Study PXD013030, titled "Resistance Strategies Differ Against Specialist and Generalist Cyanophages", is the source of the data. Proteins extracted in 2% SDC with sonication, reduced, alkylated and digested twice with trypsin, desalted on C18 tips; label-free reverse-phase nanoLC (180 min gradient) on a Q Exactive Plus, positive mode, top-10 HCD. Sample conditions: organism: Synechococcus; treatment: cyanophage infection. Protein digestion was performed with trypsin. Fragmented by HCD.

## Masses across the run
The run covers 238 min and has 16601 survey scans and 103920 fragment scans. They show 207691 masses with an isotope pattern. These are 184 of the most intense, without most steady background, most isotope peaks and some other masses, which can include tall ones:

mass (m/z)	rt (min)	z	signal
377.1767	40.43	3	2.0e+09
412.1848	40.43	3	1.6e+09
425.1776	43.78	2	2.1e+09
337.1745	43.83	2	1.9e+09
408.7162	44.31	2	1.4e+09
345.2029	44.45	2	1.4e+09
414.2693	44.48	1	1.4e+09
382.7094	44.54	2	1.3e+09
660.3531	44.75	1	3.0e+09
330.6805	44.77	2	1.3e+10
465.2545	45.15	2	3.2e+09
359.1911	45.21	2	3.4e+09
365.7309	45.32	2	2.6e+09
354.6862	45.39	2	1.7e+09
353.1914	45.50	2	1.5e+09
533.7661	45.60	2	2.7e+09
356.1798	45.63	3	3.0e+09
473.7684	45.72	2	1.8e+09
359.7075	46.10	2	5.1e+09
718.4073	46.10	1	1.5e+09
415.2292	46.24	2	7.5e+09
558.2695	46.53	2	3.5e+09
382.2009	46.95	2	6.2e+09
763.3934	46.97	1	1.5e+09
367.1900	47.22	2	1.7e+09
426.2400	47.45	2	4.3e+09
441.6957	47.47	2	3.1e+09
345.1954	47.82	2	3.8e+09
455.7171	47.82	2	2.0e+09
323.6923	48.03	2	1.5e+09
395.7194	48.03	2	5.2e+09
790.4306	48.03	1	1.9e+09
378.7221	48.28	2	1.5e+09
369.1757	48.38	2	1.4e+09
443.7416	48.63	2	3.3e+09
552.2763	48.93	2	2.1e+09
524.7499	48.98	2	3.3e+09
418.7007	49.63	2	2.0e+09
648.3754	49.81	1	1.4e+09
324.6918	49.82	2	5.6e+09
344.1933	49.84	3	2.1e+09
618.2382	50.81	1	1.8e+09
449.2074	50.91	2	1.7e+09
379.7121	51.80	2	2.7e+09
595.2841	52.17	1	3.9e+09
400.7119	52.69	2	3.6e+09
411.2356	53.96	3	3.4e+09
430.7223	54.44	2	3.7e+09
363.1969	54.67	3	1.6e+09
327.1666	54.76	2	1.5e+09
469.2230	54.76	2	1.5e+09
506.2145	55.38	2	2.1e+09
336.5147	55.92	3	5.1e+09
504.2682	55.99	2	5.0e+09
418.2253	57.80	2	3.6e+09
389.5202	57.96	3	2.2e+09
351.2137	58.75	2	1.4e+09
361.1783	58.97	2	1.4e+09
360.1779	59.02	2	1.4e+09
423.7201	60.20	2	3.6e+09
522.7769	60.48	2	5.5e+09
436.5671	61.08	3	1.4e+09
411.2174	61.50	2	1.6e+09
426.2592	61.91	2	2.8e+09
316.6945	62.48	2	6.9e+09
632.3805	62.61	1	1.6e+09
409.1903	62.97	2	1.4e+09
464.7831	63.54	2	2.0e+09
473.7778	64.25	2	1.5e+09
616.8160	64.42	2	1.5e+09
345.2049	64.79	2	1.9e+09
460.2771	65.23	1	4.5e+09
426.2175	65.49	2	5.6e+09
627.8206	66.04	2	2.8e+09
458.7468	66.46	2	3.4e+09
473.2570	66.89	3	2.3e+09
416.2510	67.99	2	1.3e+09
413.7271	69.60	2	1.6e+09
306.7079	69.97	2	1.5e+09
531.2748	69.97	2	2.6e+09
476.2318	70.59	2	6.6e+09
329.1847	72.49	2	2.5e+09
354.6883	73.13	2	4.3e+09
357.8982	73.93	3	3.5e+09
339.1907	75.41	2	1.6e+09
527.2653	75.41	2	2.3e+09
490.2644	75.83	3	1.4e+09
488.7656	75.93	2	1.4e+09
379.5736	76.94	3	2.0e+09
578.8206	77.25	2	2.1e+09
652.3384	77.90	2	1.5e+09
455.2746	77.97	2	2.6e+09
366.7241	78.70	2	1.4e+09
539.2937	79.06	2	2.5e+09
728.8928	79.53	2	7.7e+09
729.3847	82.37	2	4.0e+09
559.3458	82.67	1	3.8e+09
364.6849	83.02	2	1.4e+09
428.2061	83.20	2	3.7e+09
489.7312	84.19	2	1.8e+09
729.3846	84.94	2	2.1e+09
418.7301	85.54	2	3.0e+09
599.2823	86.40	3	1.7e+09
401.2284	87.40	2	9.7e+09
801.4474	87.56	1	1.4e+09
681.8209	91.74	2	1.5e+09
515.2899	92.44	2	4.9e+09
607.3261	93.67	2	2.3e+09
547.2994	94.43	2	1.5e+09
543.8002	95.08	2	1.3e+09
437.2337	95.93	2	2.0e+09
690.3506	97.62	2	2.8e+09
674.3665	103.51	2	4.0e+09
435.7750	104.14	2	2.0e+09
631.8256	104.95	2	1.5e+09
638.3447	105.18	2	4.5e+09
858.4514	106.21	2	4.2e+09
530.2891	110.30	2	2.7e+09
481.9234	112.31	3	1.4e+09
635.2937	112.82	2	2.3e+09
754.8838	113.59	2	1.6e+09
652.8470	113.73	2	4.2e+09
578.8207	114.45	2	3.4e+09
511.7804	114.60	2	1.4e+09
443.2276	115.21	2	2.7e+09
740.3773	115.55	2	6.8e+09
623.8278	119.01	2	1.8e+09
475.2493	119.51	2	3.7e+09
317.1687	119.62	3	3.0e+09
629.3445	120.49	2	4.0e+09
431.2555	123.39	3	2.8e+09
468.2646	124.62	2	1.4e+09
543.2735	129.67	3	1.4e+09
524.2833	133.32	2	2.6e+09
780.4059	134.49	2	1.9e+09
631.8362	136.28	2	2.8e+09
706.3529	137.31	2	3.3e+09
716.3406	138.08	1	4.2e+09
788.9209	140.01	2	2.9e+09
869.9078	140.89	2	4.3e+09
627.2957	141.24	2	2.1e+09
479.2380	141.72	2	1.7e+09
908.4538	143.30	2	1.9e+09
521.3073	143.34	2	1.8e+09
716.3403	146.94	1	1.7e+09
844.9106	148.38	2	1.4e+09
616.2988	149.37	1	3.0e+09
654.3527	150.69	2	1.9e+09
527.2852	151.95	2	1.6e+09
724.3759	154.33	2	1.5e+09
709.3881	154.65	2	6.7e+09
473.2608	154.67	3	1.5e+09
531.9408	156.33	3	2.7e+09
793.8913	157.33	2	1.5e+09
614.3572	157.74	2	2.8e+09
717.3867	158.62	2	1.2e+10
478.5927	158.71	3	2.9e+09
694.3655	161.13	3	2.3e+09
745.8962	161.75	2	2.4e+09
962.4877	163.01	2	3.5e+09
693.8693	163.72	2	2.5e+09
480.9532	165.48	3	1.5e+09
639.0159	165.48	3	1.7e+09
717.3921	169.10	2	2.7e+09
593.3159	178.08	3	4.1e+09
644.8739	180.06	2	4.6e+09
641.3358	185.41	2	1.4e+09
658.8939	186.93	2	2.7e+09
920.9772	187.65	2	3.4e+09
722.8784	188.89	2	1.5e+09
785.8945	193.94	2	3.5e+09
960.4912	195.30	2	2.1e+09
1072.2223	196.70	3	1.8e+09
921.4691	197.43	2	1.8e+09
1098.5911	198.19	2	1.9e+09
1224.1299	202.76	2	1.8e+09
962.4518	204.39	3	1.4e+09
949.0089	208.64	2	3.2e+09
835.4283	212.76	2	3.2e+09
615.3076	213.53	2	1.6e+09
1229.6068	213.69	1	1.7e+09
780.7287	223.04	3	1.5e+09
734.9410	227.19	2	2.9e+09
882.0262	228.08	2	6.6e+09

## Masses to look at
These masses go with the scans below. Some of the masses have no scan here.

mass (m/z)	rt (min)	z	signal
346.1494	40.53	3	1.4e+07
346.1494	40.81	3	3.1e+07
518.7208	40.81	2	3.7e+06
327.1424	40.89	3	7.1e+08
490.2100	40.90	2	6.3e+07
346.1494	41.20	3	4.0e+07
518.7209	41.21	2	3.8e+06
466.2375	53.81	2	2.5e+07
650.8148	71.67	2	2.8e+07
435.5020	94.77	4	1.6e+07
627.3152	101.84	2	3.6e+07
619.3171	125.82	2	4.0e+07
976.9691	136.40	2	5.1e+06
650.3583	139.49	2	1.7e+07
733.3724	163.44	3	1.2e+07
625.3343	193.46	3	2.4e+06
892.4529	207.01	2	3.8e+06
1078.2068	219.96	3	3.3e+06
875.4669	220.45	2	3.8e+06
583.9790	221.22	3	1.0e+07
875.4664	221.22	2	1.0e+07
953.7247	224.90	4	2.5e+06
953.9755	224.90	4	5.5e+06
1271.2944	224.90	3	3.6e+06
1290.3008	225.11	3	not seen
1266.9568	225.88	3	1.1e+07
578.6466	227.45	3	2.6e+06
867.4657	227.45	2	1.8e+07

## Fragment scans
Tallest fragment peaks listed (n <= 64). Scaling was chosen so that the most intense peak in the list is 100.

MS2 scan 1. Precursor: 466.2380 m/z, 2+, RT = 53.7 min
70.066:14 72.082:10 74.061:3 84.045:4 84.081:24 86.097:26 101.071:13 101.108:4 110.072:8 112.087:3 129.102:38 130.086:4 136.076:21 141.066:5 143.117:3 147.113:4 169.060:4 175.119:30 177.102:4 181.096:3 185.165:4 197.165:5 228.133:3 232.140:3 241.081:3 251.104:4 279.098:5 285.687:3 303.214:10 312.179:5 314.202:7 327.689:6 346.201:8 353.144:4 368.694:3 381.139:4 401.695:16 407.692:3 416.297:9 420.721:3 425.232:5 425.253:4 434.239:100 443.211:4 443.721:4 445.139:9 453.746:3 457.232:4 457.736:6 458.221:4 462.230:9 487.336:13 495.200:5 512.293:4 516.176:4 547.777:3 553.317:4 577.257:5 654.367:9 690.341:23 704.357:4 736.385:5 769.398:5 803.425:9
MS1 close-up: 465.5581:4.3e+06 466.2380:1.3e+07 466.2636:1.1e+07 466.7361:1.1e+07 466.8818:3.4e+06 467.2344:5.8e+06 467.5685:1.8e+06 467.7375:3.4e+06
Assignment: [-17.0265]-QEGM[+15.9949]ALKR (0.99)
Peak identities:
m/z 84.05: a1
m/z 84.08: K-17 immonium
m/z 86.10: L/I immonium
m/z 101.07: Q immonium
m/z 101.11: K immonium
m/z 112.09: R-17 immonium
m/z 175.12: y1
m/z 241.08: b2
m/z 303.21: y2
m/z 314.20: y6-64^2
m/z 346.20: y6^2
m/z 381.14: b4-64
m/z 416.30: y3
m/z 434.24: parent-64^2
m/z 445.14: b4
m/z 457.23: parent-18^2
m/z 487.34: y4
m/z 516.18: b5

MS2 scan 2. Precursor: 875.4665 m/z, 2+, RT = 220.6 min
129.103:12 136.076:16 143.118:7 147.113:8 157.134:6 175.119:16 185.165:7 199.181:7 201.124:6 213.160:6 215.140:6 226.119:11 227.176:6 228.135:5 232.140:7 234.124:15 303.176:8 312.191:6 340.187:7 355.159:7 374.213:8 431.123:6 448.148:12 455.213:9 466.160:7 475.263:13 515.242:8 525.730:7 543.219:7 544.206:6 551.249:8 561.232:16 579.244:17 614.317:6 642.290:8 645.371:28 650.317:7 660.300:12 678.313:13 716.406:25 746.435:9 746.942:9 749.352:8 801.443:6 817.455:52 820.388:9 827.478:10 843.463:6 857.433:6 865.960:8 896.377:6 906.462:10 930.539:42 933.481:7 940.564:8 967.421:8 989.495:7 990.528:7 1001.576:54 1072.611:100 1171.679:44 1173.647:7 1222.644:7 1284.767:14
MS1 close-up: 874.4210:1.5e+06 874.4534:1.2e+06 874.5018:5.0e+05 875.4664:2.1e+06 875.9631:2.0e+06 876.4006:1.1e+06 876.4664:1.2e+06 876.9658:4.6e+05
Assignment: SSGSM[+15.9949]LVAALTAGLTAAGR (0.99)
Peak identities:
m/z 175.12: y1
m/z 185.17: internal-LV-28
m/z 213.16: internal-LV
m/z 215.14: internal-LT
m/z 232.14: y2
m/z 303.18: y3
m/z 374.21: y4
m/z 448.15: b5-18
m/z 466.16: b5
m/z 475.26: y5
m/z 551.25: a6
m/z 561.23: b6-18
m/z 579.24: b6
m/z 614.32: b7-64
m/z 645.37: y7
m/z 650.32: a7
m/z 660.30: b7-18
m/z 678.31: b7
m/z 716.41: y8
m/z 749.35: b8
m/z 817.46: y9
m/z 820.39: b9
m/z 843.46: parent-64^2
m/z 930.54: y10
m/z 933.48: b10
m/z 1001.58: y11
m/z 1072.61: y12
m/z 1171.68: y13
m/z 1284.77: y14

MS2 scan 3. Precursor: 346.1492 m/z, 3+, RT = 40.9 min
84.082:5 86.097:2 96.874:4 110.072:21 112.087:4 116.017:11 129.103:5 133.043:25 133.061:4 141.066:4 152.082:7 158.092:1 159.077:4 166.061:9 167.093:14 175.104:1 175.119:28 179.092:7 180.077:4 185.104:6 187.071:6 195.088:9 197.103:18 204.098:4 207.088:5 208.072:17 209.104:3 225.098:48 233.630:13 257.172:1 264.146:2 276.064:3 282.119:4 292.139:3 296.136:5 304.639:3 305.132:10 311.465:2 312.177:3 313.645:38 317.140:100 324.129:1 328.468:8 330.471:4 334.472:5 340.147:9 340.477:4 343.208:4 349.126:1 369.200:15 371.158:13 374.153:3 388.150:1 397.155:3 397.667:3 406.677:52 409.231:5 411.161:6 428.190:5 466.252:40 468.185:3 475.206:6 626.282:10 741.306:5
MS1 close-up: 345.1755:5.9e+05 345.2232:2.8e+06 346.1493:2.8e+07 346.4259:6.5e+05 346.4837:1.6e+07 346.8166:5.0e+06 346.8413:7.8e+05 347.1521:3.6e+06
Assignment: SHADC[+57.0215]PH[+57.0215]R (0.90)
Peak identities:
m/z 110.07: H immonium
m/z 112.09: R-17 immonium
m/z 133.04: C(cam) immonium
m/z 158.09: y1-17
m/z 159.08: internal-AD-28
m/z 175.12: y1
m/z 185.10: y2^2
m/z 187.07: internal-AD
m/z 197.10: a2
m/z 207.09: b2-18
m/z 209.10: internal-HA
m/z 225.10: b2
m/z 233.63: y3^2
m/z 264.15: internal-PH[+57.0215]-28
m/z 276.06: internal-DC[+57.0215]
m/z 292.14: internal-PH[+57.0215]
m/z 296.14: b3
m/z 305.13: y4-17^2
m/z 313.65: y4^2
m/z 317.14: y7^3
m/z 324.13: internal-HAD
m/z 340.15: parent-18^3
m/z 340.48: parent-17^3
m/z 369.20: y2
m/z 371.16: y5^2
m/z 406.68: y6^2
m/z 411.16: b4
m/z 466.25: y3
m/z 475.21: y7^2
m/z 626.28: y4
m/z 741.31: y5

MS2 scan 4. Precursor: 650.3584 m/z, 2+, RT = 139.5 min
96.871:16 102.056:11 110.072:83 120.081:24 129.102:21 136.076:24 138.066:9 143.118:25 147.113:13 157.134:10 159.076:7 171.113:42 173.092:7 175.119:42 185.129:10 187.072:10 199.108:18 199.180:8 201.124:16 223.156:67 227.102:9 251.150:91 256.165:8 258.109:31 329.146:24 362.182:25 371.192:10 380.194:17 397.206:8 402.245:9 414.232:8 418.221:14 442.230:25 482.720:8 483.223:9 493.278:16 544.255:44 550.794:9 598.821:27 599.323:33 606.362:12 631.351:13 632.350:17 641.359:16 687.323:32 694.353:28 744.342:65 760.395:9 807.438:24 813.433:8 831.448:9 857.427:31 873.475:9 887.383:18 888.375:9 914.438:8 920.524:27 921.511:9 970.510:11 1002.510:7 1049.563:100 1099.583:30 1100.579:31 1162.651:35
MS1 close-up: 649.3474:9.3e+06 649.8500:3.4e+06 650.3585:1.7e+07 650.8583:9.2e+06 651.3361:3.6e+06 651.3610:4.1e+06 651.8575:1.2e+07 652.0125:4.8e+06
Assignment: HLELIYEINR (0.99)
Peak identities:
m/z 102.06: E immonium
m/z 110.07: H immonium
m/z 136.08: Y immonium
m/z 175.12: y1
m/z 223.16: a2
m/z 251.15: b2
m/z 362.18: b3-18
m/z 380.19: b3
m/z 402.25: y3
m/z 493.28: b4
m/z 606.36: b5
m/z 641.36: parent-18^2
m/z 694.35: y5
m/z 807.44: y6
m/z 920.52: y7
m/z 1049.56: y8
m/z 1162.65: y9

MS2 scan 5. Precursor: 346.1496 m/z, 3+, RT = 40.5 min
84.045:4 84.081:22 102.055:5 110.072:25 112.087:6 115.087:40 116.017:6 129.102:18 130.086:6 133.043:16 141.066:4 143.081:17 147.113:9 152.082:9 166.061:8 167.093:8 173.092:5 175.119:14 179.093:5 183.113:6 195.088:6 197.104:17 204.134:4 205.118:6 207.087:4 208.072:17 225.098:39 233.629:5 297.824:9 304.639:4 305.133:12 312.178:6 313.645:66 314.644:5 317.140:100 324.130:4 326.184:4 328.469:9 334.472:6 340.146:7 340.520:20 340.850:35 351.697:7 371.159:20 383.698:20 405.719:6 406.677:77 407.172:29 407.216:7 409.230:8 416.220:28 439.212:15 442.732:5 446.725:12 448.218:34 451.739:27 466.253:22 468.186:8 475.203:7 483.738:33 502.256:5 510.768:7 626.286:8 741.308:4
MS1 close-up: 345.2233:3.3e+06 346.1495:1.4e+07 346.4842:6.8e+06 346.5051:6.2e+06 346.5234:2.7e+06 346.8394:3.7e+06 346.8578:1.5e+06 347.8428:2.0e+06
Same precursor as scan 3 and at about the same time. The peaks in common include scan 3's y3^2, y4, y4^2, y5, y5^2, y6^2, y7^2 and y7^3.
Assignment: SHADC[+57.0215]PH[+57.0215]R (0.70)
Peak identities:
m/z 110.07: H immonium
m/z 112.09: R-17 immonium
m/z 133.04: C(cam) immonium
m/z 175.12: y1
m/z 197.10: a2
m/z 207.09: b2-18
m/z 225.10: b2
m/z 233.63: y3^2
m/z 305.13: y4-17^2
m/z 313.65: y4^2
m/z 317.14: y7^3
m/z 324.13: internal-HAD
m/z 340.15: parent-18^3
m/z 371.16: y5^2
m/z 406.68: y6^2
m/z 466.25: y3
m/z 475.20: y7^2
m/z 626.29: y4
m/z 741.31: y5

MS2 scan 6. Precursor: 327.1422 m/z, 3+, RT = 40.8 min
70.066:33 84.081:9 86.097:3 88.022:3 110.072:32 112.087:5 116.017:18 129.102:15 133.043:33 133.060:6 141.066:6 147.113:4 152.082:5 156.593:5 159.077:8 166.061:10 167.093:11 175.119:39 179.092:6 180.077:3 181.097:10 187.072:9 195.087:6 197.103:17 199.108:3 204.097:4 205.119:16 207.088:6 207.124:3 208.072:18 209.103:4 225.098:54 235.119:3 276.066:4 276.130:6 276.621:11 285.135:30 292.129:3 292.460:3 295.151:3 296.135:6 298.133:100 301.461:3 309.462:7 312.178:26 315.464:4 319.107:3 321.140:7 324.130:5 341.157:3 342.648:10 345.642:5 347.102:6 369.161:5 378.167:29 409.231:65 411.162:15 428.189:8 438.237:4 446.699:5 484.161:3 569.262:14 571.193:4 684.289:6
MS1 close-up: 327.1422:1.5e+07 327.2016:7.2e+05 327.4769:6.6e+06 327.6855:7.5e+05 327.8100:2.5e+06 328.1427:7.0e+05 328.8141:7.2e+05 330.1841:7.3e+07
Against scan 3, this peptide measures about 57.02 Da lighter. The peaks in common include that scan's b2, b3, b4 and y1. Moved by the same mass, divided by the ion's charge: that scan's y2 to 312.18, y2^2 to 156.59, y3 to 409.23, y3^2 to 205.12, y4 to 569.26.
Assignment: SHADC[+57.0215]PHR (0.90)
Peak identities:
m/z 70.07: P immonium
m/z 110.07: H immonium
m/z 112.09: R-17 immonium
m/z 133.04: C(cam) immonium
m/z 156.59: y2^2
m/z 159.08: internal-AD-28
m/z 175.12: y1
m/z 187.07: internal-AD
m/z 197.10: a2
m/z 205.12: y3^2
m/z 207.09: b2-18
m/z 207.12: internal-PH-28
m/z 209.10: internal-HA
m/z 225.10: b2
m/z 235.12: internal-PH
m/z 276.07: internal-DC[+57.0215]
m/z 276.62: y4-17^2
m/z 285.14: y4^2
m/z 295.15: y2-17
m/z 296.14: b3
m/z 298.13: y7^3
m/z 312.18: y2
m/z 321.14: parent-18^3
m/z 324.13: internal-HAD
m/z 342.65: y5^2
m/z 347.10: internal-ADC[+57.0215]
m/z 369.16: y6-18^2
m/z 378.17: y6^2
m/z 409.23: y3
m/z 411.16: b4
m/z 446.70: y7^2
m/z 484.16: internal-HADC[+57.0215]
m/z 569.26: y4
m/z 571.19: b5
m/z 684.29: y5

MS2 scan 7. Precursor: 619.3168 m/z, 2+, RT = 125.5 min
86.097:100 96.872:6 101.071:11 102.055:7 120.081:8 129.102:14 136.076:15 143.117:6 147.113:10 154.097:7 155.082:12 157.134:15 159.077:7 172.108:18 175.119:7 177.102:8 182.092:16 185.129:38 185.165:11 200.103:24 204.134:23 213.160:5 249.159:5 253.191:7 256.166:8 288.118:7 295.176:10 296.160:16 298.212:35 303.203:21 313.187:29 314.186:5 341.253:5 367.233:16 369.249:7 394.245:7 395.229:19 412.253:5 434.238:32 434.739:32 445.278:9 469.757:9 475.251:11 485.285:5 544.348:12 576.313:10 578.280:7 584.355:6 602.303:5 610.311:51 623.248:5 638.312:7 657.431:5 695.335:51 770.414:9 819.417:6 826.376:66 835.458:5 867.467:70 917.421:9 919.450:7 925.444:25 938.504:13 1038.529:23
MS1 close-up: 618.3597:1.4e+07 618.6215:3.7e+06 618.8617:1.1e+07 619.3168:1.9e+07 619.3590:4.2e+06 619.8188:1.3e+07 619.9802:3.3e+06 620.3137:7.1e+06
Assignment: QALVMGYGDVGK (0.99)
Peak identities:
m/z 86.10: L/I immonium
m/z 101.07: a1
m/z 129.10: y1-18
m/z 136.08: Y immonium
m/z 147.11: y1
m/z 172.11: a2
m/z 182.09: b2-18
m/z 185.17: internal-LV-28
m/z 200.10: b2
m/z 204.13: y2
m/z 213.16: internal-LV
m/z 295.18: b3-18
m/z 296.16: b3-17
m/z 303.20: y3
m/z 313.19: b3
m/z 394.25: b4-18
m/z 395.23: b4-17
m/z 412.25: b4
m/z 475.25: y5
m/z 610.31: parent-18^2
m/z 638.31: y6
m/z 695.34: y7
m/z 826.38: y8
m/z 917.42: b9-18
m/z 925.44: y9
m/z 1038.53: y10
Probably co-isolated: LAIAPGEVVNPR (2+), giving y1 175.12, b2 185.13, b3 298.21, b4 369.25, y4 485.29, y5 584.36, y7 770.41, y8 867.47, y9 938.50

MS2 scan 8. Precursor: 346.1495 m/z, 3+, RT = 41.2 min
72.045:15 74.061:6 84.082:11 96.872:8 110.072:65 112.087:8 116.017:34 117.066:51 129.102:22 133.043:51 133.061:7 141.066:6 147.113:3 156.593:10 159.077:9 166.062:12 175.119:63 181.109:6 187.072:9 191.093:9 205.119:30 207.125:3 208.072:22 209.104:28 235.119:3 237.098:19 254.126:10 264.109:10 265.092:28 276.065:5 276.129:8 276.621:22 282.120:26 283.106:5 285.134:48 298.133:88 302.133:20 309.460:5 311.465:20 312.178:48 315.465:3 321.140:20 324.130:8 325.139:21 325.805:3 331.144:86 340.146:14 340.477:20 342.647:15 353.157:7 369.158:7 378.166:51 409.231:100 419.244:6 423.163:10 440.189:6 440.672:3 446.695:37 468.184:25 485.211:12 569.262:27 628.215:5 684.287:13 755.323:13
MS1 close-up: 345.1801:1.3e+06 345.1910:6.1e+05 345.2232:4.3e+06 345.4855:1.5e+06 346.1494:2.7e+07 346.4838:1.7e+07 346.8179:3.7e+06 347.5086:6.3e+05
Against scan 6, this peptide measures about 57.02 Da heavier. The peaks in common include scan 6's y3^2, y4, y4^2, y5, y5^2, y6^2, y7^2 and y7^3. Moved by the same mass: scan 6's b2 to 282.12, b3 to 353.16, b4 to 468.18, b5 to 628.22.
Assignment: [+57.0215]-SHADC[+57.0215]PHR (0.85)
Peak identities:
m/z 110.07: H immonium
m/z 112.09: R-17 immonium
m/z 117.07: a1
m/z 133.04: C(cam) immonium
m/z 156.59: y2^2
m/z 159.08: internal-AD-28
m/z 175.12: y1
m/z 181.11: internal-HA-28
m/z 187.07: internal-AD
m/z 205.12: y3^2
m/z 207.13: internal-PH-28
m/z 209.10: internal-HA
m/z 235.12: internal-PH
m/z 254.13: a2
m/z 264.11: b2-18
m/z 276.07: internal-DC[+57.0215]
m/z 276.62: y4-17^2
m/z 282.12: b2
m/z 285.13: y4^2
m/z 298.13: y7^3
m/z 312.18: y2
m/z 324.13: internal-HAD
m/z 340.15: parent-18^3
m/z 340.48: parent-17^3
m/z 342.65: y5^2
m/z 353.16: b3
m/z 369.16: y6-18^2
m/z 378.17: y6^2
m/z 409.23: y3
m/z 440.19: a4
m/z 446.70: y7^2
m/z 468.18: b4
m/z 569.26: y4
m/z 628.22: b5
m/z 684.29: y5
m/z 755.32: y6

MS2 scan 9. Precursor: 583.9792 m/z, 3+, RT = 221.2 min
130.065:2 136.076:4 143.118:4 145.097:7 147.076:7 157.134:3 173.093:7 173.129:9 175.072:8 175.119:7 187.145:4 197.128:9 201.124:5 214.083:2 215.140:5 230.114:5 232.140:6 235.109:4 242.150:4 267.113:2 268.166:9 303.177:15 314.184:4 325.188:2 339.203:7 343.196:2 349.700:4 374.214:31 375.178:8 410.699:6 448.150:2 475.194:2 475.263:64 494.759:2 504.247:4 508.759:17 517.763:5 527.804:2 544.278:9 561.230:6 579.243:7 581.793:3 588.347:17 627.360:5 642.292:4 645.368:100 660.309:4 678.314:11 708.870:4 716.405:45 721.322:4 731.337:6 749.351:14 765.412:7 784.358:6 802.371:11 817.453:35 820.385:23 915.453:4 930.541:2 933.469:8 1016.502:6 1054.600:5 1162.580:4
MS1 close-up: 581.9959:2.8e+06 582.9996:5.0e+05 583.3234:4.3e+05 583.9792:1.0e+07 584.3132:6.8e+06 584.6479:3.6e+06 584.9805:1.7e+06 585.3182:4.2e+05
Same neutral mass as scan 2, at another charge. The peaks in common include that scan's y2, y3, y4, y5, y7, y8, y9 and y10.
Assignment: SSGSM[+15.9949]LVAALTAGLTAAGR (0.99)
Peak identities:
m/z 145.10: internal-TA-28
m/z 147.08: a2
m/z 173.09: internal-TA
m/z 175.07: b2
m/z 175.12: y1
m/z 187.15: internal-LT-28
m/z 197.13: internal-LT-18
m/z 214.08: b3-18
m/z 215.14: internal-LT
m/z 230.11: internal-TAG
m/z 232.14: y2
m/z 242.15: internal-VAA
m/z 303.18: y3
m/z 314.18: y7-18^2
m/z 343.20: internal-LTAG
m/z 349.70: y8-18^2
m/z 374.21: y4
m/z 448.15: b5-18
m/z 475.26: y5
m/z 527.80: y12-18^2
m/z 561.23: b6-18
m/z 579.24: b6
m/z 588.35: y6
m/z 627.36: y7-18
m/z 645.37: y7
m/z 660.31: b7-18
m/z 678.31: b7
m/z 716.41: y8
m/z 731.34: b8-18
m/z 749.35: b8
m/z 802.37: b9-18
m/z 817.45: y9
m/z 820.39: b9
m/z 915.45: b10-18
m/z 930.54: y10
m/z 933.47: b10
m/z 1016.50: b11-18
m/z 1054.60: y12-18
m/z 1162.58: b13

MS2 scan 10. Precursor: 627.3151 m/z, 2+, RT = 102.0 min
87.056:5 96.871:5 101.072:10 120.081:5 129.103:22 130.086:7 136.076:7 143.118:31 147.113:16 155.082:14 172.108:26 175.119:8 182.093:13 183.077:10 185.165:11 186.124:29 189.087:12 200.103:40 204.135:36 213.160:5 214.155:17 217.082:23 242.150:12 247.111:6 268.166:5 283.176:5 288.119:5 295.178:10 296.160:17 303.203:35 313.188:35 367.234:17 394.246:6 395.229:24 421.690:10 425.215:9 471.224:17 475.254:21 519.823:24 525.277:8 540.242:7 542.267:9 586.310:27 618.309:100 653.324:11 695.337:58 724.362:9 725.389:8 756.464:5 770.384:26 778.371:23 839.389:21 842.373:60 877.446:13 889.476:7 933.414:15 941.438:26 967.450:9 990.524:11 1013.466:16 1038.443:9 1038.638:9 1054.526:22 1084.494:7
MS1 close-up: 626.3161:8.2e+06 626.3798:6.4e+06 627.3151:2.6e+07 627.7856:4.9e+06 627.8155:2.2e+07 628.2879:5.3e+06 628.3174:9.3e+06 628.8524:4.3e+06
Relative to scan 7, the neutral mass is about 16.00 Da heavier. Recurring here: scan 7's b2, b3, y1, y2, y3, y5 and y7. Moved by the same mass: scan 7's y8 to 842.37, y9 to 941.44, y10 to 1054.53.
Assignment: QALVM[+15.9949]GYGDVGK (0.99)
Peak identities:
m/z 101.07: a1
m/z 129.10: y1-18
m/z 130.09: y1-17
m/z 136.08: Y immonium
m/z 147.11: y1
m/z 172.11: a2
m/z 182.09: b2-18
m/z 183.08: b2-17
m/z 185.17: internal-LV-28
m/z 186.12: y2-18
m/z 200.10: b2
m/z 204.14: y2
m/z 213.16: internal-LV
m/z 247.11: internal-VM[+15.9949]
m/z 295.18: b3-18
m/z 296.16: b3-17
m/z 303.20: y3
m/z 313.19: b3
m/z 394.25: b4-18
m/z 395.23: b4-17
m/z 421.69: y8^2
m/z 471.22: y9^2
m/z 475.25: y5
m/z 542.27: b5-17
m/z 618.31: parent-18^2
m/z 695.34: y7
m/z 778.37: y8-64
m/z 842.37: y8
m/z 877.45: y9-64
m/z 933.41: b9-18
m/z 941.44: y9
m/z 990.52: y10-64
m/z 1054.53: y10

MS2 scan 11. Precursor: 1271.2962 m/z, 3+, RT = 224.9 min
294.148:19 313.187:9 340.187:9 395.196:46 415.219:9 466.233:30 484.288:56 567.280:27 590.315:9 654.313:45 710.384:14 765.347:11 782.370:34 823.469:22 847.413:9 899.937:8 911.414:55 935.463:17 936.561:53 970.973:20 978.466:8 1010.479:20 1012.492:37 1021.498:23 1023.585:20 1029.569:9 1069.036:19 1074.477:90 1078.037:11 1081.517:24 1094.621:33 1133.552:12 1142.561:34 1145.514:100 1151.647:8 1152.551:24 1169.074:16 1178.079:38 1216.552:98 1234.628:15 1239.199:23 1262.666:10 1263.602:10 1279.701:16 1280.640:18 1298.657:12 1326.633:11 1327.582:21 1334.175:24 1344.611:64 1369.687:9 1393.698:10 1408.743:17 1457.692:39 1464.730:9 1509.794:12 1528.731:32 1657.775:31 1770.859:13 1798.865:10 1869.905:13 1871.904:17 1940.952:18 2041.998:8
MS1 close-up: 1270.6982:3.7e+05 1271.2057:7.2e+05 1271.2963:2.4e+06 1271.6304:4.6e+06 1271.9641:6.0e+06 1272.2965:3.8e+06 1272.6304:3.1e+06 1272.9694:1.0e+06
Assignment: VRLDPELLSAGQETC[+57.0215]EAATLEALQAAYEQSTATM[+15.9949]K (0.90)
Peak identities:
m/z 294.15: y2
m/z 313.19: internal-ALQ
m/z 340.19: internal-PEL
m/z 395.20: y3
m/z 415.22: internal-ATLE
m/z 466.23: y4
m/z 484.29: b4
m/z 567.28: y5
m/z 590.32: y6-64
m/z 654.31: y6
m/z 710.38: b6
m/z 765.35: y7-17
m/z 782.37: y7
m/z 823.47: b7
m/z 847.41: y8-64
m/z 899.94: b16^2
m/z 911.41: y8
m/z 935.46: b17^2
m/z 936.56: b8
m/z 970.97: b18^2
m/z 1010.48: y9-64
m/z 1012.49: b19-18^2
m/z 1021.50: b19^2
m/z 1023.59: b9
m/z 1069.04: b20-18^2
m/z 1074.48: y9
m/z 1078.04: b20^2
m/z 1081.52: y10-64
m/z 1094.62: b10
m/z 1133.55: b21-18^2
m/z 1142.56: b21^2
m/z 1145.51: y10
m/z 1151.65: b11
m/z 1152.55: y11-64
m/z 1169.07: b22-18^2
m/z 1178.08: b22^2
m/z 1216.55: y11
m/z 1234.63: b23^2
m/z 1262.67: b12-17
m/z 1279.70: b12
m/z 1298.66: b24^2
m/z 1327.58: y12-17
m/z 1334.18: b25^2
m/z 1344.61: y12
m/z 1369.69: b26^2
m/z 1393.70: y13-64
m/z 1408.74: b13
m/z 1457.69: y13
m/z 1464.73: y14-64
m/z 1509.79: b14
m/z 1528.73: y14
m/z 1657.78: y15
m/z 1770.86: y16
m/z 1798.87: b16
m/z 1869.91: b17
m/z 1871.90: y17
m/z 1940.95: b18
m/z 2042.00: b19

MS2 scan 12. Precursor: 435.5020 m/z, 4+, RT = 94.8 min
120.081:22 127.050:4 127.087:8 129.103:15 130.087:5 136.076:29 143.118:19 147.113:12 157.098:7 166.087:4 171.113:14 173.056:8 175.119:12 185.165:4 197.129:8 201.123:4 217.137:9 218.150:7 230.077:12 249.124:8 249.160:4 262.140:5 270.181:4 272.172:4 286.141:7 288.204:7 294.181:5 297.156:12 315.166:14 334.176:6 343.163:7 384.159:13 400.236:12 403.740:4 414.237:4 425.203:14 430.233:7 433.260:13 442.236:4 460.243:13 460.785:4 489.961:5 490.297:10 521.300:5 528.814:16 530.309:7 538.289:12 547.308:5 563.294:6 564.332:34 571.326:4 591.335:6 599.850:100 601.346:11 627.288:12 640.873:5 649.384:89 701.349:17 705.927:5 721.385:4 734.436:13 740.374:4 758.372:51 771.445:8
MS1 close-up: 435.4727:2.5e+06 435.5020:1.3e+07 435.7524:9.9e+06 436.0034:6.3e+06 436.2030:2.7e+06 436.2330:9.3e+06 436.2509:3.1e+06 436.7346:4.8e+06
Assignment: VGDGLVAAHIIARPH[+57.0215]R (0.55); or VGDGLVAAH[+57.0215]IIARPHR (0.15)
The doubt is over which residue is modified.
Peak identities (first sequence):
m/z 129.10: a2
m/z 143.12: internal-GL-28
m/z 157.10: b2
m/z 171.11: internal-GL
m/z 173.06: internal-GD
m/z 175.12: y1
m/z 230.08: internal-GDG
m/z 270.18: internal-GLV
m/z 286.14: internal-DGL
m/z 343.16: internal-GDGL
m/z 400.24: y10^3
m/z 403.74: y6^2
m/z 433.26: y11^3
m/z 489.96: y13^3
m/z 528.81: y8^2
m/z 547.31: y15^3
m/z 564.33: y9^2
m/z 591.34: y10-17^2
m/z 599.85: y10^2
m/z 640.87: y11-17^2
m/z 649.38: y11^2
m/z 705.93: y12^2
m/z 734.44: y13^2

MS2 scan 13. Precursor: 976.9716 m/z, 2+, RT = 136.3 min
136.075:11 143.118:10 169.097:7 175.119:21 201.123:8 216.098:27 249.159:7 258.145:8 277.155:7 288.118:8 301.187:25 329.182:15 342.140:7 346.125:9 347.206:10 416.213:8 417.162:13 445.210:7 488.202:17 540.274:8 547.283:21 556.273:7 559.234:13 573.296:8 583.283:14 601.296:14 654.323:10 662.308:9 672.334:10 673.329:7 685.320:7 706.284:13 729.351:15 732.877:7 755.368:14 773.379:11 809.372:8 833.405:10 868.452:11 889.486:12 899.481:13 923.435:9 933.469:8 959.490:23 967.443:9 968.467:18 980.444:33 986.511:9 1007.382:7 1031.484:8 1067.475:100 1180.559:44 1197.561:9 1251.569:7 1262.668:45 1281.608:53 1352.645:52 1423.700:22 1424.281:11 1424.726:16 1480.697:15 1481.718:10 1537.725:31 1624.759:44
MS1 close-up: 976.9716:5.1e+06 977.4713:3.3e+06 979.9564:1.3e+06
Assignment: SAGISGGAATISGNFDAETAR (0.99)
Peak identities:
m/z 175.12: y1
m/z 201.12: internal-IS
m/z 216.10: b3
m/z 258.15: internal-GIS
m/z 301.19: a4
m/z 329.18: b4
m/z 347.21: y3
m/z 416.21: b5
m/z 417.16: internal-DAET
m/z 547.28: y5
m/z 573.30: a8
m/z 583.28: b8-18
m/z 601.30: b8
m/z 654.32: b9-18
m/z 662.31: y6
m/z 672.33: b9
m/z 755.37: b10-18
m/z 773.38: b10
m/z 809.37: y7
m/z 868.45: b11-18
m/z 980.44: y9
m/z 1067.48: y10
m/z 1180.56: y11
m/z 1281.61: y12
m/z 1352.65: y13
m/z 1480.70: y15
m/z 1537.73: y16
m/z 1624.76: y17

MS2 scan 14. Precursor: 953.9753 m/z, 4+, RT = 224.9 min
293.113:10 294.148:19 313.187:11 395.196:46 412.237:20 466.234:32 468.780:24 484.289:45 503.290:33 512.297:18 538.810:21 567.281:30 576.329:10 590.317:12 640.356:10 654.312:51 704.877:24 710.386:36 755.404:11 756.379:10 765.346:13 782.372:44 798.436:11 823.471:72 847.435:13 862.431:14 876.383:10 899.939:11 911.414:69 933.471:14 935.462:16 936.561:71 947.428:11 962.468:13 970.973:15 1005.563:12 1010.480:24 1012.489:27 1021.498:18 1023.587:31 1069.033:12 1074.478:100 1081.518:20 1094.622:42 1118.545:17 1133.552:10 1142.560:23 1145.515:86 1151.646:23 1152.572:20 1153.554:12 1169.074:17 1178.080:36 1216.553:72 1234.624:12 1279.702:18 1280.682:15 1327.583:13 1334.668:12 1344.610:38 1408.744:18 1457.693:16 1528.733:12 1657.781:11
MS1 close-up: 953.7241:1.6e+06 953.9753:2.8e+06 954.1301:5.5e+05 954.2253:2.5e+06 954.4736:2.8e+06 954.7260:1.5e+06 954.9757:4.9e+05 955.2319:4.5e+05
Assignment: VRLDPELLSAGQETC[+57.0215]EAATLEALQAAYEQSTATM[+15.9949]K picked at isotope +1 (0.90)
Peak identities:
m/z 293.11: internal-YE
m/z 294.15: y2
m/z 313.19: internal-ALQ
m/z 395.20: y3
m/z 412.24: b7^2
m/z 466.23: y4
m/z 468.78: b8^2
m/z 484.29: b4
m/z 503.29: b9-18^2
m/z 512.30: b9^2
m/z 538.81: b10-18^2
m/z 567.28: y5
m/z 576.33: b11^2
m/z 590.32: y6-64
m/z 640.36: b12^2
m/z 654.31: y6
m/z 704.88: b13^2
m/z 710.39: b6
m/z 755.40: b14^2
m/z 765.35: y7-17
m/z 782.37: y7
m/z 823.47: b7
m/z 899.94: b16^2
m/z 911.41: y8
m/z 935.46: b17^2
m/z 936.56: b8
m/z 962.47: b18-17^2
m/z 970.97: b18^2
m/z 1010.48: y9-64
m/z 1012.49: b19-18^2
m/z 1021.50: b19^2
m/z 1023.59: b9
m/z 1069.03: b20-18^2
m/z 1074.48: y9
m/z 1081.52: y10-64
m/z 1094.62: b10
m/z 1133.55: b21-18^2
m/z 1142.56: b21^2
m/z 1145.52: y10
m/z 1151.65: b11
m/z 1169.07: b22-18^2
m/z 1178.08: b22^2
m/z 1216.55: y11
m/z 1234.62: b23^2
m/z 1279.70: b12
m/z 1327.58: y12-17
m/z 1344.61: y12
m/z 1408.74: b13
m/z 1457.69: y13
m/z 1528.73: y14
m/z 1657.78: y15

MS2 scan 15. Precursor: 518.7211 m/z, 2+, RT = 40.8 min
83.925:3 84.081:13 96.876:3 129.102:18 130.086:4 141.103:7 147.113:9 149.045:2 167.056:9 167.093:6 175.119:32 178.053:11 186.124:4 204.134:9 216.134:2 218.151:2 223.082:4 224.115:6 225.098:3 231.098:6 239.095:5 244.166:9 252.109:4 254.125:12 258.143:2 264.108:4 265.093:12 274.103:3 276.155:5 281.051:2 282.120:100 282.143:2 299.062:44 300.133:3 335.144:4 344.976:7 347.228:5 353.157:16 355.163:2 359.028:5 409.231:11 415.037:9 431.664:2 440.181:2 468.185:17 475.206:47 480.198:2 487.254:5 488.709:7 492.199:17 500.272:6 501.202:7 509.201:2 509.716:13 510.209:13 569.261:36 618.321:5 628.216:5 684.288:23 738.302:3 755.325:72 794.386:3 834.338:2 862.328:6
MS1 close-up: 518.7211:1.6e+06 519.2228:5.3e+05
The same neutral mass as scan 8, in a different charge state and at about the same time. A modification may sit on another residue here, which would move the fragments between the two sites. The peaks in common include scan 8's b3, b4, b5, y1, y3, y4, y5 and y6.
Assignment: SH[+57.0215]ADC[+57.0215]PHR (0.75)
Peak identities:
m/z 175.12: y1
m/z 254.13: a2
m/z 264.11: b2-18
m/z 282.12: b2
m/z 335.14: b3-18
m/z 353.16: b3
m/z 409.23: y3
m/z 431.66: b7^2
m/z 468.19: b4
m/z 475.21: y7^2
m/z 509.72: parent-18^2
m/z 510.21: parent-17^2
m/z 569.26: y4
m/z 628.22: b5
m/z 684.29: y5
m/z 738.30: y6-17
m/z 755.33: y6
m/z 862.33: b7

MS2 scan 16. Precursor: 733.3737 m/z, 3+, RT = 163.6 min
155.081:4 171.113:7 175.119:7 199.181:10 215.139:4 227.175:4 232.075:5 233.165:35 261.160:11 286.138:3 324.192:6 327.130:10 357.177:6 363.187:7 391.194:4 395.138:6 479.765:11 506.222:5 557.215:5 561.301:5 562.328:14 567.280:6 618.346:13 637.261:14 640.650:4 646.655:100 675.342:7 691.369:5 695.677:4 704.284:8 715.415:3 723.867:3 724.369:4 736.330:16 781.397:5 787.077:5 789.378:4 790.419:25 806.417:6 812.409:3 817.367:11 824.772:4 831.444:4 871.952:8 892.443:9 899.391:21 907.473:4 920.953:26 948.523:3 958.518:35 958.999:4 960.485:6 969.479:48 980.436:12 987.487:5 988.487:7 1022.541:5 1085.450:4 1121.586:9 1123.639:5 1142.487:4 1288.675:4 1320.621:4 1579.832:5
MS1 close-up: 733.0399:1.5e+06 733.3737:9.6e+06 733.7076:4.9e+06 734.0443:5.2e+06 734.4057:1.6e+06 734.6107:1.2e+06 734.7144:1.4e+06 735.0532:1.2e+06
Assignment: IFPGGDTEFLYPKDGVVSEK (0.90)
Peak identities:
m/z 233.17: a2
m/z 261.16: b2
m/z 327.13: internal-PGGD
m/z 363.19: y3
m/z 479.77: y9^2
m/z 561.30: y10^2
m/z 618.35: y6
m/z 646.66: y18^3
m/z 691.37: y12^2
m/z 695.68: y19^3
m/z 724.37: b13-18^2
m/z 789.38: a8
m/z 806.42: y14^2
m/z 817.37: b8
m/z 892.44: y16^2
m/z 920.95: y17^2
m/z 958.52: y9
m/z 969.48: y18^2
m/z 1121.59: y10

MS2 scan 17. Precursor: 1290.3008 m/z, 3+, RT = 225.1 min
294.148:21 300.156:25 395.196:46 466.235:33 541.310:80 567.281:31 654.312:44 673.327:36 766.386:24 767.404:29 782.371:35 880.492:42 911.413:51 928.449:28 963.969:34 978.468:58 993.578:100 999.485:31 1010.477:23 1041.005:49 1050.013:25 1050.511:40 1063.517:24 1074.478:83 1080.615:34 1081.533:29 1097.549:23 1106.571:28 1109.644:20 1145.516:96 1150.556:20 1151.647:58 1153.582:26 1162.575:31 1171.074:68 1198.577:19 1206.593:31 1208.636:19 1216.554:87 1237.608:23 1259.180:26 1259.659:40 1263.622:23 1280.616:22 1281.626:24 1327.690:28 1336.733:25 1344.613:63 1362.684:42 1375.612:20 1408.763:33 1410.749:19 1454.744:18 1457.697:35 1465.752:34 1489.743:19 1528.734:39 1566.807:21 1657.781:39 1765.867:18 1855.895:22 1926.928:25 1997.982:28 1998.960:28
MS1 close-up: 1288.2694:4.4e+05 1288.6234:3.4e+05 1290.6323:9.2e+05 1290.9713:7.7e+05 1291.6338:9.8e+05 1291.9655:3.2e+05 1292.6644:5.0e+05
Assignment: unidentified

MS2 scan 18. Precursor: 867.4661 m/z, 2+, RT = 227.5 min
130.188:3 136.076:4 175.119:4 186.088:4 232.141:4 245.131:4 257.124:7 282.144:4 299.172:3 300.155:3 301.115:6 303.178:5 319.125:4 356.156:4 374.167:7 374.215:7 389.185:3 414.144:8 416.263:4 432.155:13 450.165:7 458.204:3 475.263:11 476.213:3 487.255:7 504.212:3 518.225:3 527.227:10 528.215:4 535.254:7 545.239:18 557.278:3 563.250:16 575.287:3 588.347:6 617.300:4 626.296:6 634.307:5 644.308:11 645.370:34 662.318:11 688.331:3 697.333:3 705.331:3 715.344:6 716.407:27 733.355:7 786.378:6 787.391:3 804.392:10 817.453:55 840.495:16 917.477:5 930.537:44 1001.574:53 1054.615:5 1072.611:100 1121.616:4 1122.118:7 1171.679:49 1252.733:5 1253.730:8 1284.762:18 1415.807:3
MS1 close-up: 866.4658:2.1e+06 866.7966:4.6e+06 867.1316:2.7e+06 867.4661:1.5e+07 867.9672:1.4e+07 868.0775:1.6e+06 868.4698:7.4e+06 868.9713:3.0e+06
Relative to scan 9, this peptide measures about 16.00 Da lighter. Shared peaks include that scan's y3, y4, y5, y6, y7, y8, y9 and y10. Shifted by that mass: scan 9's b6 to 563.25, b7 to 662.32, b8 to 733.36, b9 to 804.39, b10 to 917.48.
Assignment: SSGSMLVAALTAGLTAAGR (0.99)
Peak identities:
m/z 175.12: y1
m/z 232.14: y2
m/z 245.13: internal-ML
m/z 301.12: b4-18
m/z 303.18: y3
m/z 319.13: b4
m/z 374.22: y4
m/z 389.19: internal-GSML
m/z 432.16: b5-18
m/z 450.17: b5
m/z 475.26: y5
m/z 535.25: a6
m/z 545.24: b6-18
m/z 563.25: b6
m/z 588.35: y6
m/z 644.31: b7-18
m/z 645.37: y7
m/z 662.32: b7
m/z 715.34: b8-18
m/z 716.41: y8
m/z 733.36: b8
m/z 786.38: b9-18
m/z 804.39: b9
m/z 817.45: y9
m/z 917.48: b10
m/z 930.54: y10
m/z 1001.57: y11
m/z 1072.61: y12
m/z 1171.68: y13
m/z 1284.76: y14
m/z 1415.81: y15

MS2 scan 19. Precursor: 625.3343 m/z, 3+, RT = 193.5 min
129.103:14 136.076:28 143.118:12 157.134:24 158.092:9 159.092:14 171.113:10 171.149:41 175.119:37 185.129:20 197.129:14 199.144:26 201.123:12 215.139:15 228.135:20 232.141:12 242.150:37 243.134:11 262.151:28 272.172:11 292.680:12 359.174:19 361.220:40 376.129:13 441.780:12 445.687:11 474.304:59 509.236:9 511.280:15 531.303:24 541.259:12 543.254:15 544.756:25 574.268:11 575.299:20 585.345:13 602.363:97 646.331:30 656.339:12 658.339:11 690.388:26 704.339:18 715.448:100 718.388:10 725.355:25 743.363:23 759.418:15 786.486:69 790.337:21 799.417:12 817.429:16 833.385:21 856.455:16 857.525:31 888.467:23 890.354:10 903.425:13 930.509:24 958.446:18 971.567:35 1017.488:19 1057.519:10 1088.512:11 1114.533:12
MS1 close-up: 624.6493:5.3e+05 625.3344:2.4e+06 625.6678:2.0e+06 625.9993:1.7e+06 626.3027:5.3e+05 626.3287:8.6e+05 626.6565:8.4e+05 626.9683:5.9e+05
Assignment: VVC[+57.0215]SQSELNAALQLVSR (0.99)
Peak identities:
m/z 157.13: internal-AL-28
m/z 158.09: y1-17
m/z 171.15: a2
m/z 175.12: y1
m/z 185.13: internal-AL
m/z 199.14: b2
m/z 215.14: internal-EL-28
m/z 228.14: internal-LN
m/z 242.15: internal-LQ
m/z 243.13: internal-EL
m/z 262.15: y2
m/z 292.68: y5-18^2
m/z 359.17: b3
m/z 361.22: y3
m/z 376.13: internal-C[+57.0215]SQ
m/z 474.30: y4
m/z 574.27: b5
m/z 602.36: y5
m/z 715.45: y6
m/z 786.49: y7
m/z 790.34: b7
m/z 857.53: y8
m/z 903.43: b8
m/z 971.57: y9
m/z 1088.51: b10

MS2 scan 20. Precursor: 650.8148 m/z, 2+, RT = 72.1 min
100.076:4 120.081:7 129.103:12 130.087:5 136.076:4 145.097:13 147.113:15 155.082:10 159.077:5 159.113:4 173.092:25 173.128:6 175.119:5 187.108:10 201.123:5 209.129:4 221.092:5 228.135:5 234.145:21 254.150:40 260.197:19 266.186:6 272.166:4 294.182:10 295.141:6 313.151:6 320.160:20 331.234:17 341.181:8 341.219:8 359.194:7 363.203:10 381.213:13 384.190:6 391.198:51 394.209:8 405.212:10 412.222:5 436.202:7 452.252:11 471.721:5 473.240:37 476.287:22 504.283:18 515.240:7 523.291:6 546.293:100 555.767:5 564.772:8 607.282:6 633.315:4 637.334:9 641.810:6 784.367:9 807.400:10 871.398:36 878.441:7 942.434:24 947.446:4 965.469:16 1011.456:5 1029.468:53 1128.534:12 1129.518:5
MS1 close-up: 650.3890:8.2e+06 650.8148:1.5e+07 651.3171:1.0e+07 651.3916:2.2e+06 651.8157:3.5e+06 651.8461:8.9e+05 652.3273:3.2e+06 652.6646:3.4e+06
Assignment: ATVSASM[+15.9949]NAAFSK (0.99)
Peak identities:
m/z 120.08: F immonium
m/z 129.10: y1-18
m/z 130.09: y1-17
m/z 145.10: a2
m/z 147.11: y1
m/z 155.08: b2-18
m/z 159.08: internal-SA
m/z 159.11: internal-VS-28
m/z 173.09: b2
m/z 173.13: internal-TV-28
m/z 187.11: internal-VS
m/z 201.12: internal-TV
m/z 234.15: y2
m/z 254.15: b3-18
m/z 341.18: b4-18
m/z 359.19: b4
m/z 363.20: y3-18
m/z 381.21: y3
m/z 412.22: b5-18
m/z 436.20: y8^2
m/z 452.25: y4
m/z 471.72: y9^2
m/z 515.24: y10^2
m/z 523.29: y5
m/z 555.77: y11-18^2
m/z 564.77: y11^2
m/z 637.33: y6
m/z 641.81: parent-18^2
m/z 784.37: y7
m/z 807.40: y8-64
m/z 871.40: y8
m/z 878.44: y9-64
m/z 942.43: y9
m/z 965.47: y10-64
m/z 1011.46: y10-18
m/z 1029.47: y10
m/z 1128.53: y11

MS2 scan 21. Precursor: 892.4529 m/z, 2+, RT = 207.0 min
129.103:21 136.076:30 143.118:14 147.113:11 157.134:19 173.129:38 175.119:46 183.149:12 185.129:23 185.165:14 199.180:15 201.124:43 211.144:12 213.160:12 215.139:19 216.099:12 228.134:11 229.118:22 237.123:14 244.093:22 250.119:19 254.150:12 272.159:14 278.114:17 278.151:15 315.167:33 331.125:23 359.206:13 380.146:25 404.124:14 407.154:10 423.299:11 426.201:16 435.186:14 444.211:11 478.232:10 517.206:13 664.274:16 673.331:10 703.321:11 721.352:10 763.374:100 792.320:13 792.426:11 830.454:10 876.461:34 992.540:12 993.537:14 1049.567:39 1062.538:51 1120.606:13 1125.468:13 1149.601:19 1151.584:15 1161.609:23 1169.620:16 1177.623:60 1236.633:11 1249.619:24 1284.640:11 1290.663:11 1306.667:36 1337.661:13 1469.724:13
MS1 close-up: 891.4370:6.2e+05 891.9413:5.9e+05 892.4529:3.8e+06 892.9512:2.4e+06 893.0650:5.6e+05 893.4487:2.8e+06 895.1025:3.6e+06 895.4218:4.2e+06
Assignment: SINYEGAGTVEFLLDR (0.90)
Peak identities:
m/z 136.08: Y immonium
m/z 173.13: a2
m/z 175.12: y1
m/z 201.12: b2
m/z 315.17: b3
m/z 407.15: internal-NYE
m/z 478.23: b4
m/z 792.43: y6
m/z 992.54: y8
m/z 993.54: y8 13C
m/z 1049.57: y9
m/z 1120.61: y10
m/z 1177.62: y11
m/z 1306.67: y12
m/z 1469.72: y13
Probably co-isolated: TYDLEVWLPGAEAYR (2+), giving b3 380.15, y7 763.37, y8 876.46, y9 1062.54, y10 1161.61

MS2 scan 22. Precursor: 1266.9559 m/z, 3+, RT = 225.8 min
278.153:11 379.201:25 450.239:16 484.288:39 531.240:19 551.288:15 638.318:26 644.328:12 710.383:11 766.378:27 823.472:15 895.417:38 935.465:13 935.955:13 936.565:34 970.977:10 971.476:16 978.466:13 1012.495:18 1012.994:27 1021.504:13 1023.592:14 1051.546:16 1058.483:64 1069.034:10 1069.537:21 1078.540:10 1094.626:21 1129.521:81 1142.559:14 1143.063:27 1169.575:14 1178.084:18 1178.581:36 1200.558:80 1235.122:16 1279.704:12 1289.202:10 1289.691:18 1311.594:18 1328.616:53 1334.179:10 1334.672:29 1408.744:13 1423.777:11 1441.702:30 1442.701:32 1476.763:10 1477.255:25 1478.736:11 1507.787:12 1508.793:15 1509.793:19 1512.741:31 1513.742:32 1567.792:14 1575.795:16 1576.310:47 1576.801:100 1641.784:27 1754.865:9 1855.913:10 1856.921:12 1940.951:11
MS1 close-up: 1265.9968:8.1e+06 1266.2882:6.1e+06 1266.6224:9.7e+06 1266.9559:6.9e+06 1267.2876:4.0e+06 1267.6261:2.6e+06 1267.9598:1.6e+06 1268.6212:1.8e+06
Assignment: VRLDPELLSAGQETC[+57.0215]EAATLEALQAAYEQSTATMK picked at isotope +3 (0.99)
Peak identities:
m/z 278.15: y2
m/z 379.20: y3
m/z 450.24: y4
m/z 484.29: b4
m/z 551.29: y5
m/z 638.32: y6
m/z 710.38: b6
m/z 766.38: y7
m/z 823.47: b7
m/z 895.42: y8
m/z 935.47: b17^2
m/z 970.98: b18^2
m/z 971.48: b18^2 13C
m/z 1012.50: b19-18^2
m/z 1012.99: b19-17^2
m/z 1021.50: b19^2
m/z 1023.59: b9
m/z 1058.48: y9
m/z 1069.03: b20-18^2
m/z 1069.54: b20-17^2
m/z 1094.63: b10
m/z 1129.52: y10
m/z 1142.56: b21^2
m/z 1143.06: b21^2 13C
m/z 1169.58: b22-17^2
m/z 1178.08: b22^2
m/z 1178.58: b22^2 13C
m/z 1200.56: y11
m/z 1279.70: b12
m/z 1311.59: y12-17
m/z 1328.62: y12
m/z 1334.18: b25^2
m/z 1334.67: b25^2 13C
m/z 1408.74: b13
m/z 1441.70: y13
m/z 1442.70: b27-17^2
m/z 1509.79: b14
m/z 1512.74: y14
m/z 1513.74: y14 13C
m/z 1641.78: y15
m/z 1754.87: y16
m/z 1855.91: y17
m/z 1856.92: y17 13C
m/z 1940.95: b18

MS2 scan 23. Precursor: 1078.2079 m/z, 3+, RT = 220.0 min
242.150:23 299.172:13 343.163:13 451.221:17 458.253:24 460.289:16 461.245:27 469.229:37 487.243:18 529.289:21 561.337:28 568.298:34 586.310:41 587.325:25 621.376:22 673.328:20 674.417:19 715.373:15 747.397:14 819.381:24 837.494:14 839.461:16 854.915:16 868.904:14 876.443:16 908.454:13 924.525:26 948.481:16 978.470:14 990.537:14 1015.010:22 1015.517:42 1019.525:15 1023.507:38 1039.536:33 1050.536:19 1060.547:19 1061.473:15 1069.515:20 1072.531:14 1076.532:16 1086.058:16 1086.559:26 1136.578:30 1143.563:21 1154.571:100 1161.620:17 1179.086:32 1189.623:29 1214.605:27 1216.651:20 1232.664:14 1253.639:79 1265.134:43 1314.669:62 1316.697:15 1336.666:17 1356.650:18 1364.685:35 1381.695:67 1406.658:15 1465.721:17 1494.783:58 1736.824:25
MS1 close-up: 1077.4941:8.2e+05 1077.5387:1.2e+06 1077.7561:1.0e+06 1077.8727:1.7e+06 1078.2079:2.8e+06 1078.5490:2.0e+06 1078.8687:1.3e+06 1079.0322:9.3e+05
Assignment: SIGLHLPDDAGLM[+15.9949]EDGVLQVDDSYLTTLAR picked at isotope +2 (0.99)
Peak identities:
m/z 242.15: internal-LQ
m/z 343.16: internal-QVD
m/z 460.29: y4
m/z 561.34: y5
m/z 586.31: b12-18^2
m/z 621.38: b6
m/z 674.42: y6
m/z 819.38: b16^2
m/z 837.49: y7
m/z 868.90: b17^2
m/z 924.53: y8
m/z 948.48: b9
m/z 1019.53: b10
m/z 1039.54: y9
m/z 1069.52: y19-17^2
m/z 1076.53: b11
m/z 1136.58: y10-18
m/z 1154.57: y10
m/z 1189.62: b12
m/z 1253.64: y11
m/z 1336.67: b13
m/z 1364.69: y12-17
m/z 1381.70: y12
m/z 1465.72: b14
m/z 1494.78: y13
m/z 1736.82: b17

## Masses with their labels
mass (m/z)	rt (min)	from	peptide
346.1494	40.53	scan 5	SHADC[+57.0215]PH[+57.0215]R (uncertain)
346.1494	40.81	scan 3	SHADC[+57.0215]PH[+57.0215]R
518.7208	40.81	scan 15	SH[+57.0215]ADC[+57.0215]PHR (uncertain)
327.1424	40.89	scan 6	SHADC[+57.0215]PHR
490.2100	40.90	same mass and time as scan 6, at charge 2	SHADC[+57.0215]PHR
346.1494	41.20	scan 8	[+57.0215]-SHADC[+57.0215]PHR
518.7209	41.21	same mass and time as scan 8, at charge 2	[+57.0215]-SHADC[+57.0215]PHR
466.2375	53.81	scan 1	[-17.0265]-QEGM[+15.9949]ALKR
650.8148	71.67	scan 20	ATVSASM[+15.9949]NAAFSK
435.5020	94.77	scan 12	VGDGLVAAHIIARPH[+57.0215]R (uncertain)
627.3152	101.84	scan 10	QALVM[+15.9949]GYGDVGK
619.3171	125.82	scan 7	QALVMGYGDVGK
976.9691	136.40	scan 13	SAGISGGAATISGNFDAETAR
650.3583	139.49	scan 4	HLELIYEINR
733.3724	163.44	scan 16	IFPGGDTEFLYPKDGVVSEK
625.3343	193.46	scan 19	VVC[+57.0215]SQSELNAALQLVSR
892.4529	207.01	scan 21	SINYEGAGTVEFLLDR
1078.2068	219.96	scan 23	SIGLHLPDDAGLM[+15.9949]EDGVLQVDDSYLTTLAR picked at isotope +2
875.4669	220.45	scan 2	SSGSM[+15.9949]LVAALTAGLTAAGR
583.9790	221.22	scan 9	SSGSM[+15.9949]LVAALTAGLTAAGR
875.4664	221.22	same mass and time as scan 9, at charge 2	SSGSM[+15.9949]LVAALTAGLTAAGR
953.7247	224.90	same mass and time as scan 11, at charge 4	VRLDPELLSAGQETC[+57.0215]EAATLEALQAAYEQSTATM[+15.9949]K
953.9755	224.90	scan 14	VRLDPELLSAGQETC[+57.0215]EAATLEALQAAYEQSTATM[+15.9949]K picked at isotope +1
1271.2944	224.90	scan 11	VRLDPELLSAGQETC[+57.0215]EAATLEALQAAYEQSTATM[+15.9949]K
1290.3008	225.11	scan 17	no label
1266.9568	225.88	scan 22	VRLDPELLSAGQETC[+57.0215]EAATLEALQAAYEQSTATMK picked at isotope +3
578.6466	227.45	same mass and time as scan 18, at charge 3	SSGSMLVAALTAGLTAAGR
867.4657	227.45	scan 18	SSGSMLVAALTAGLTAAGR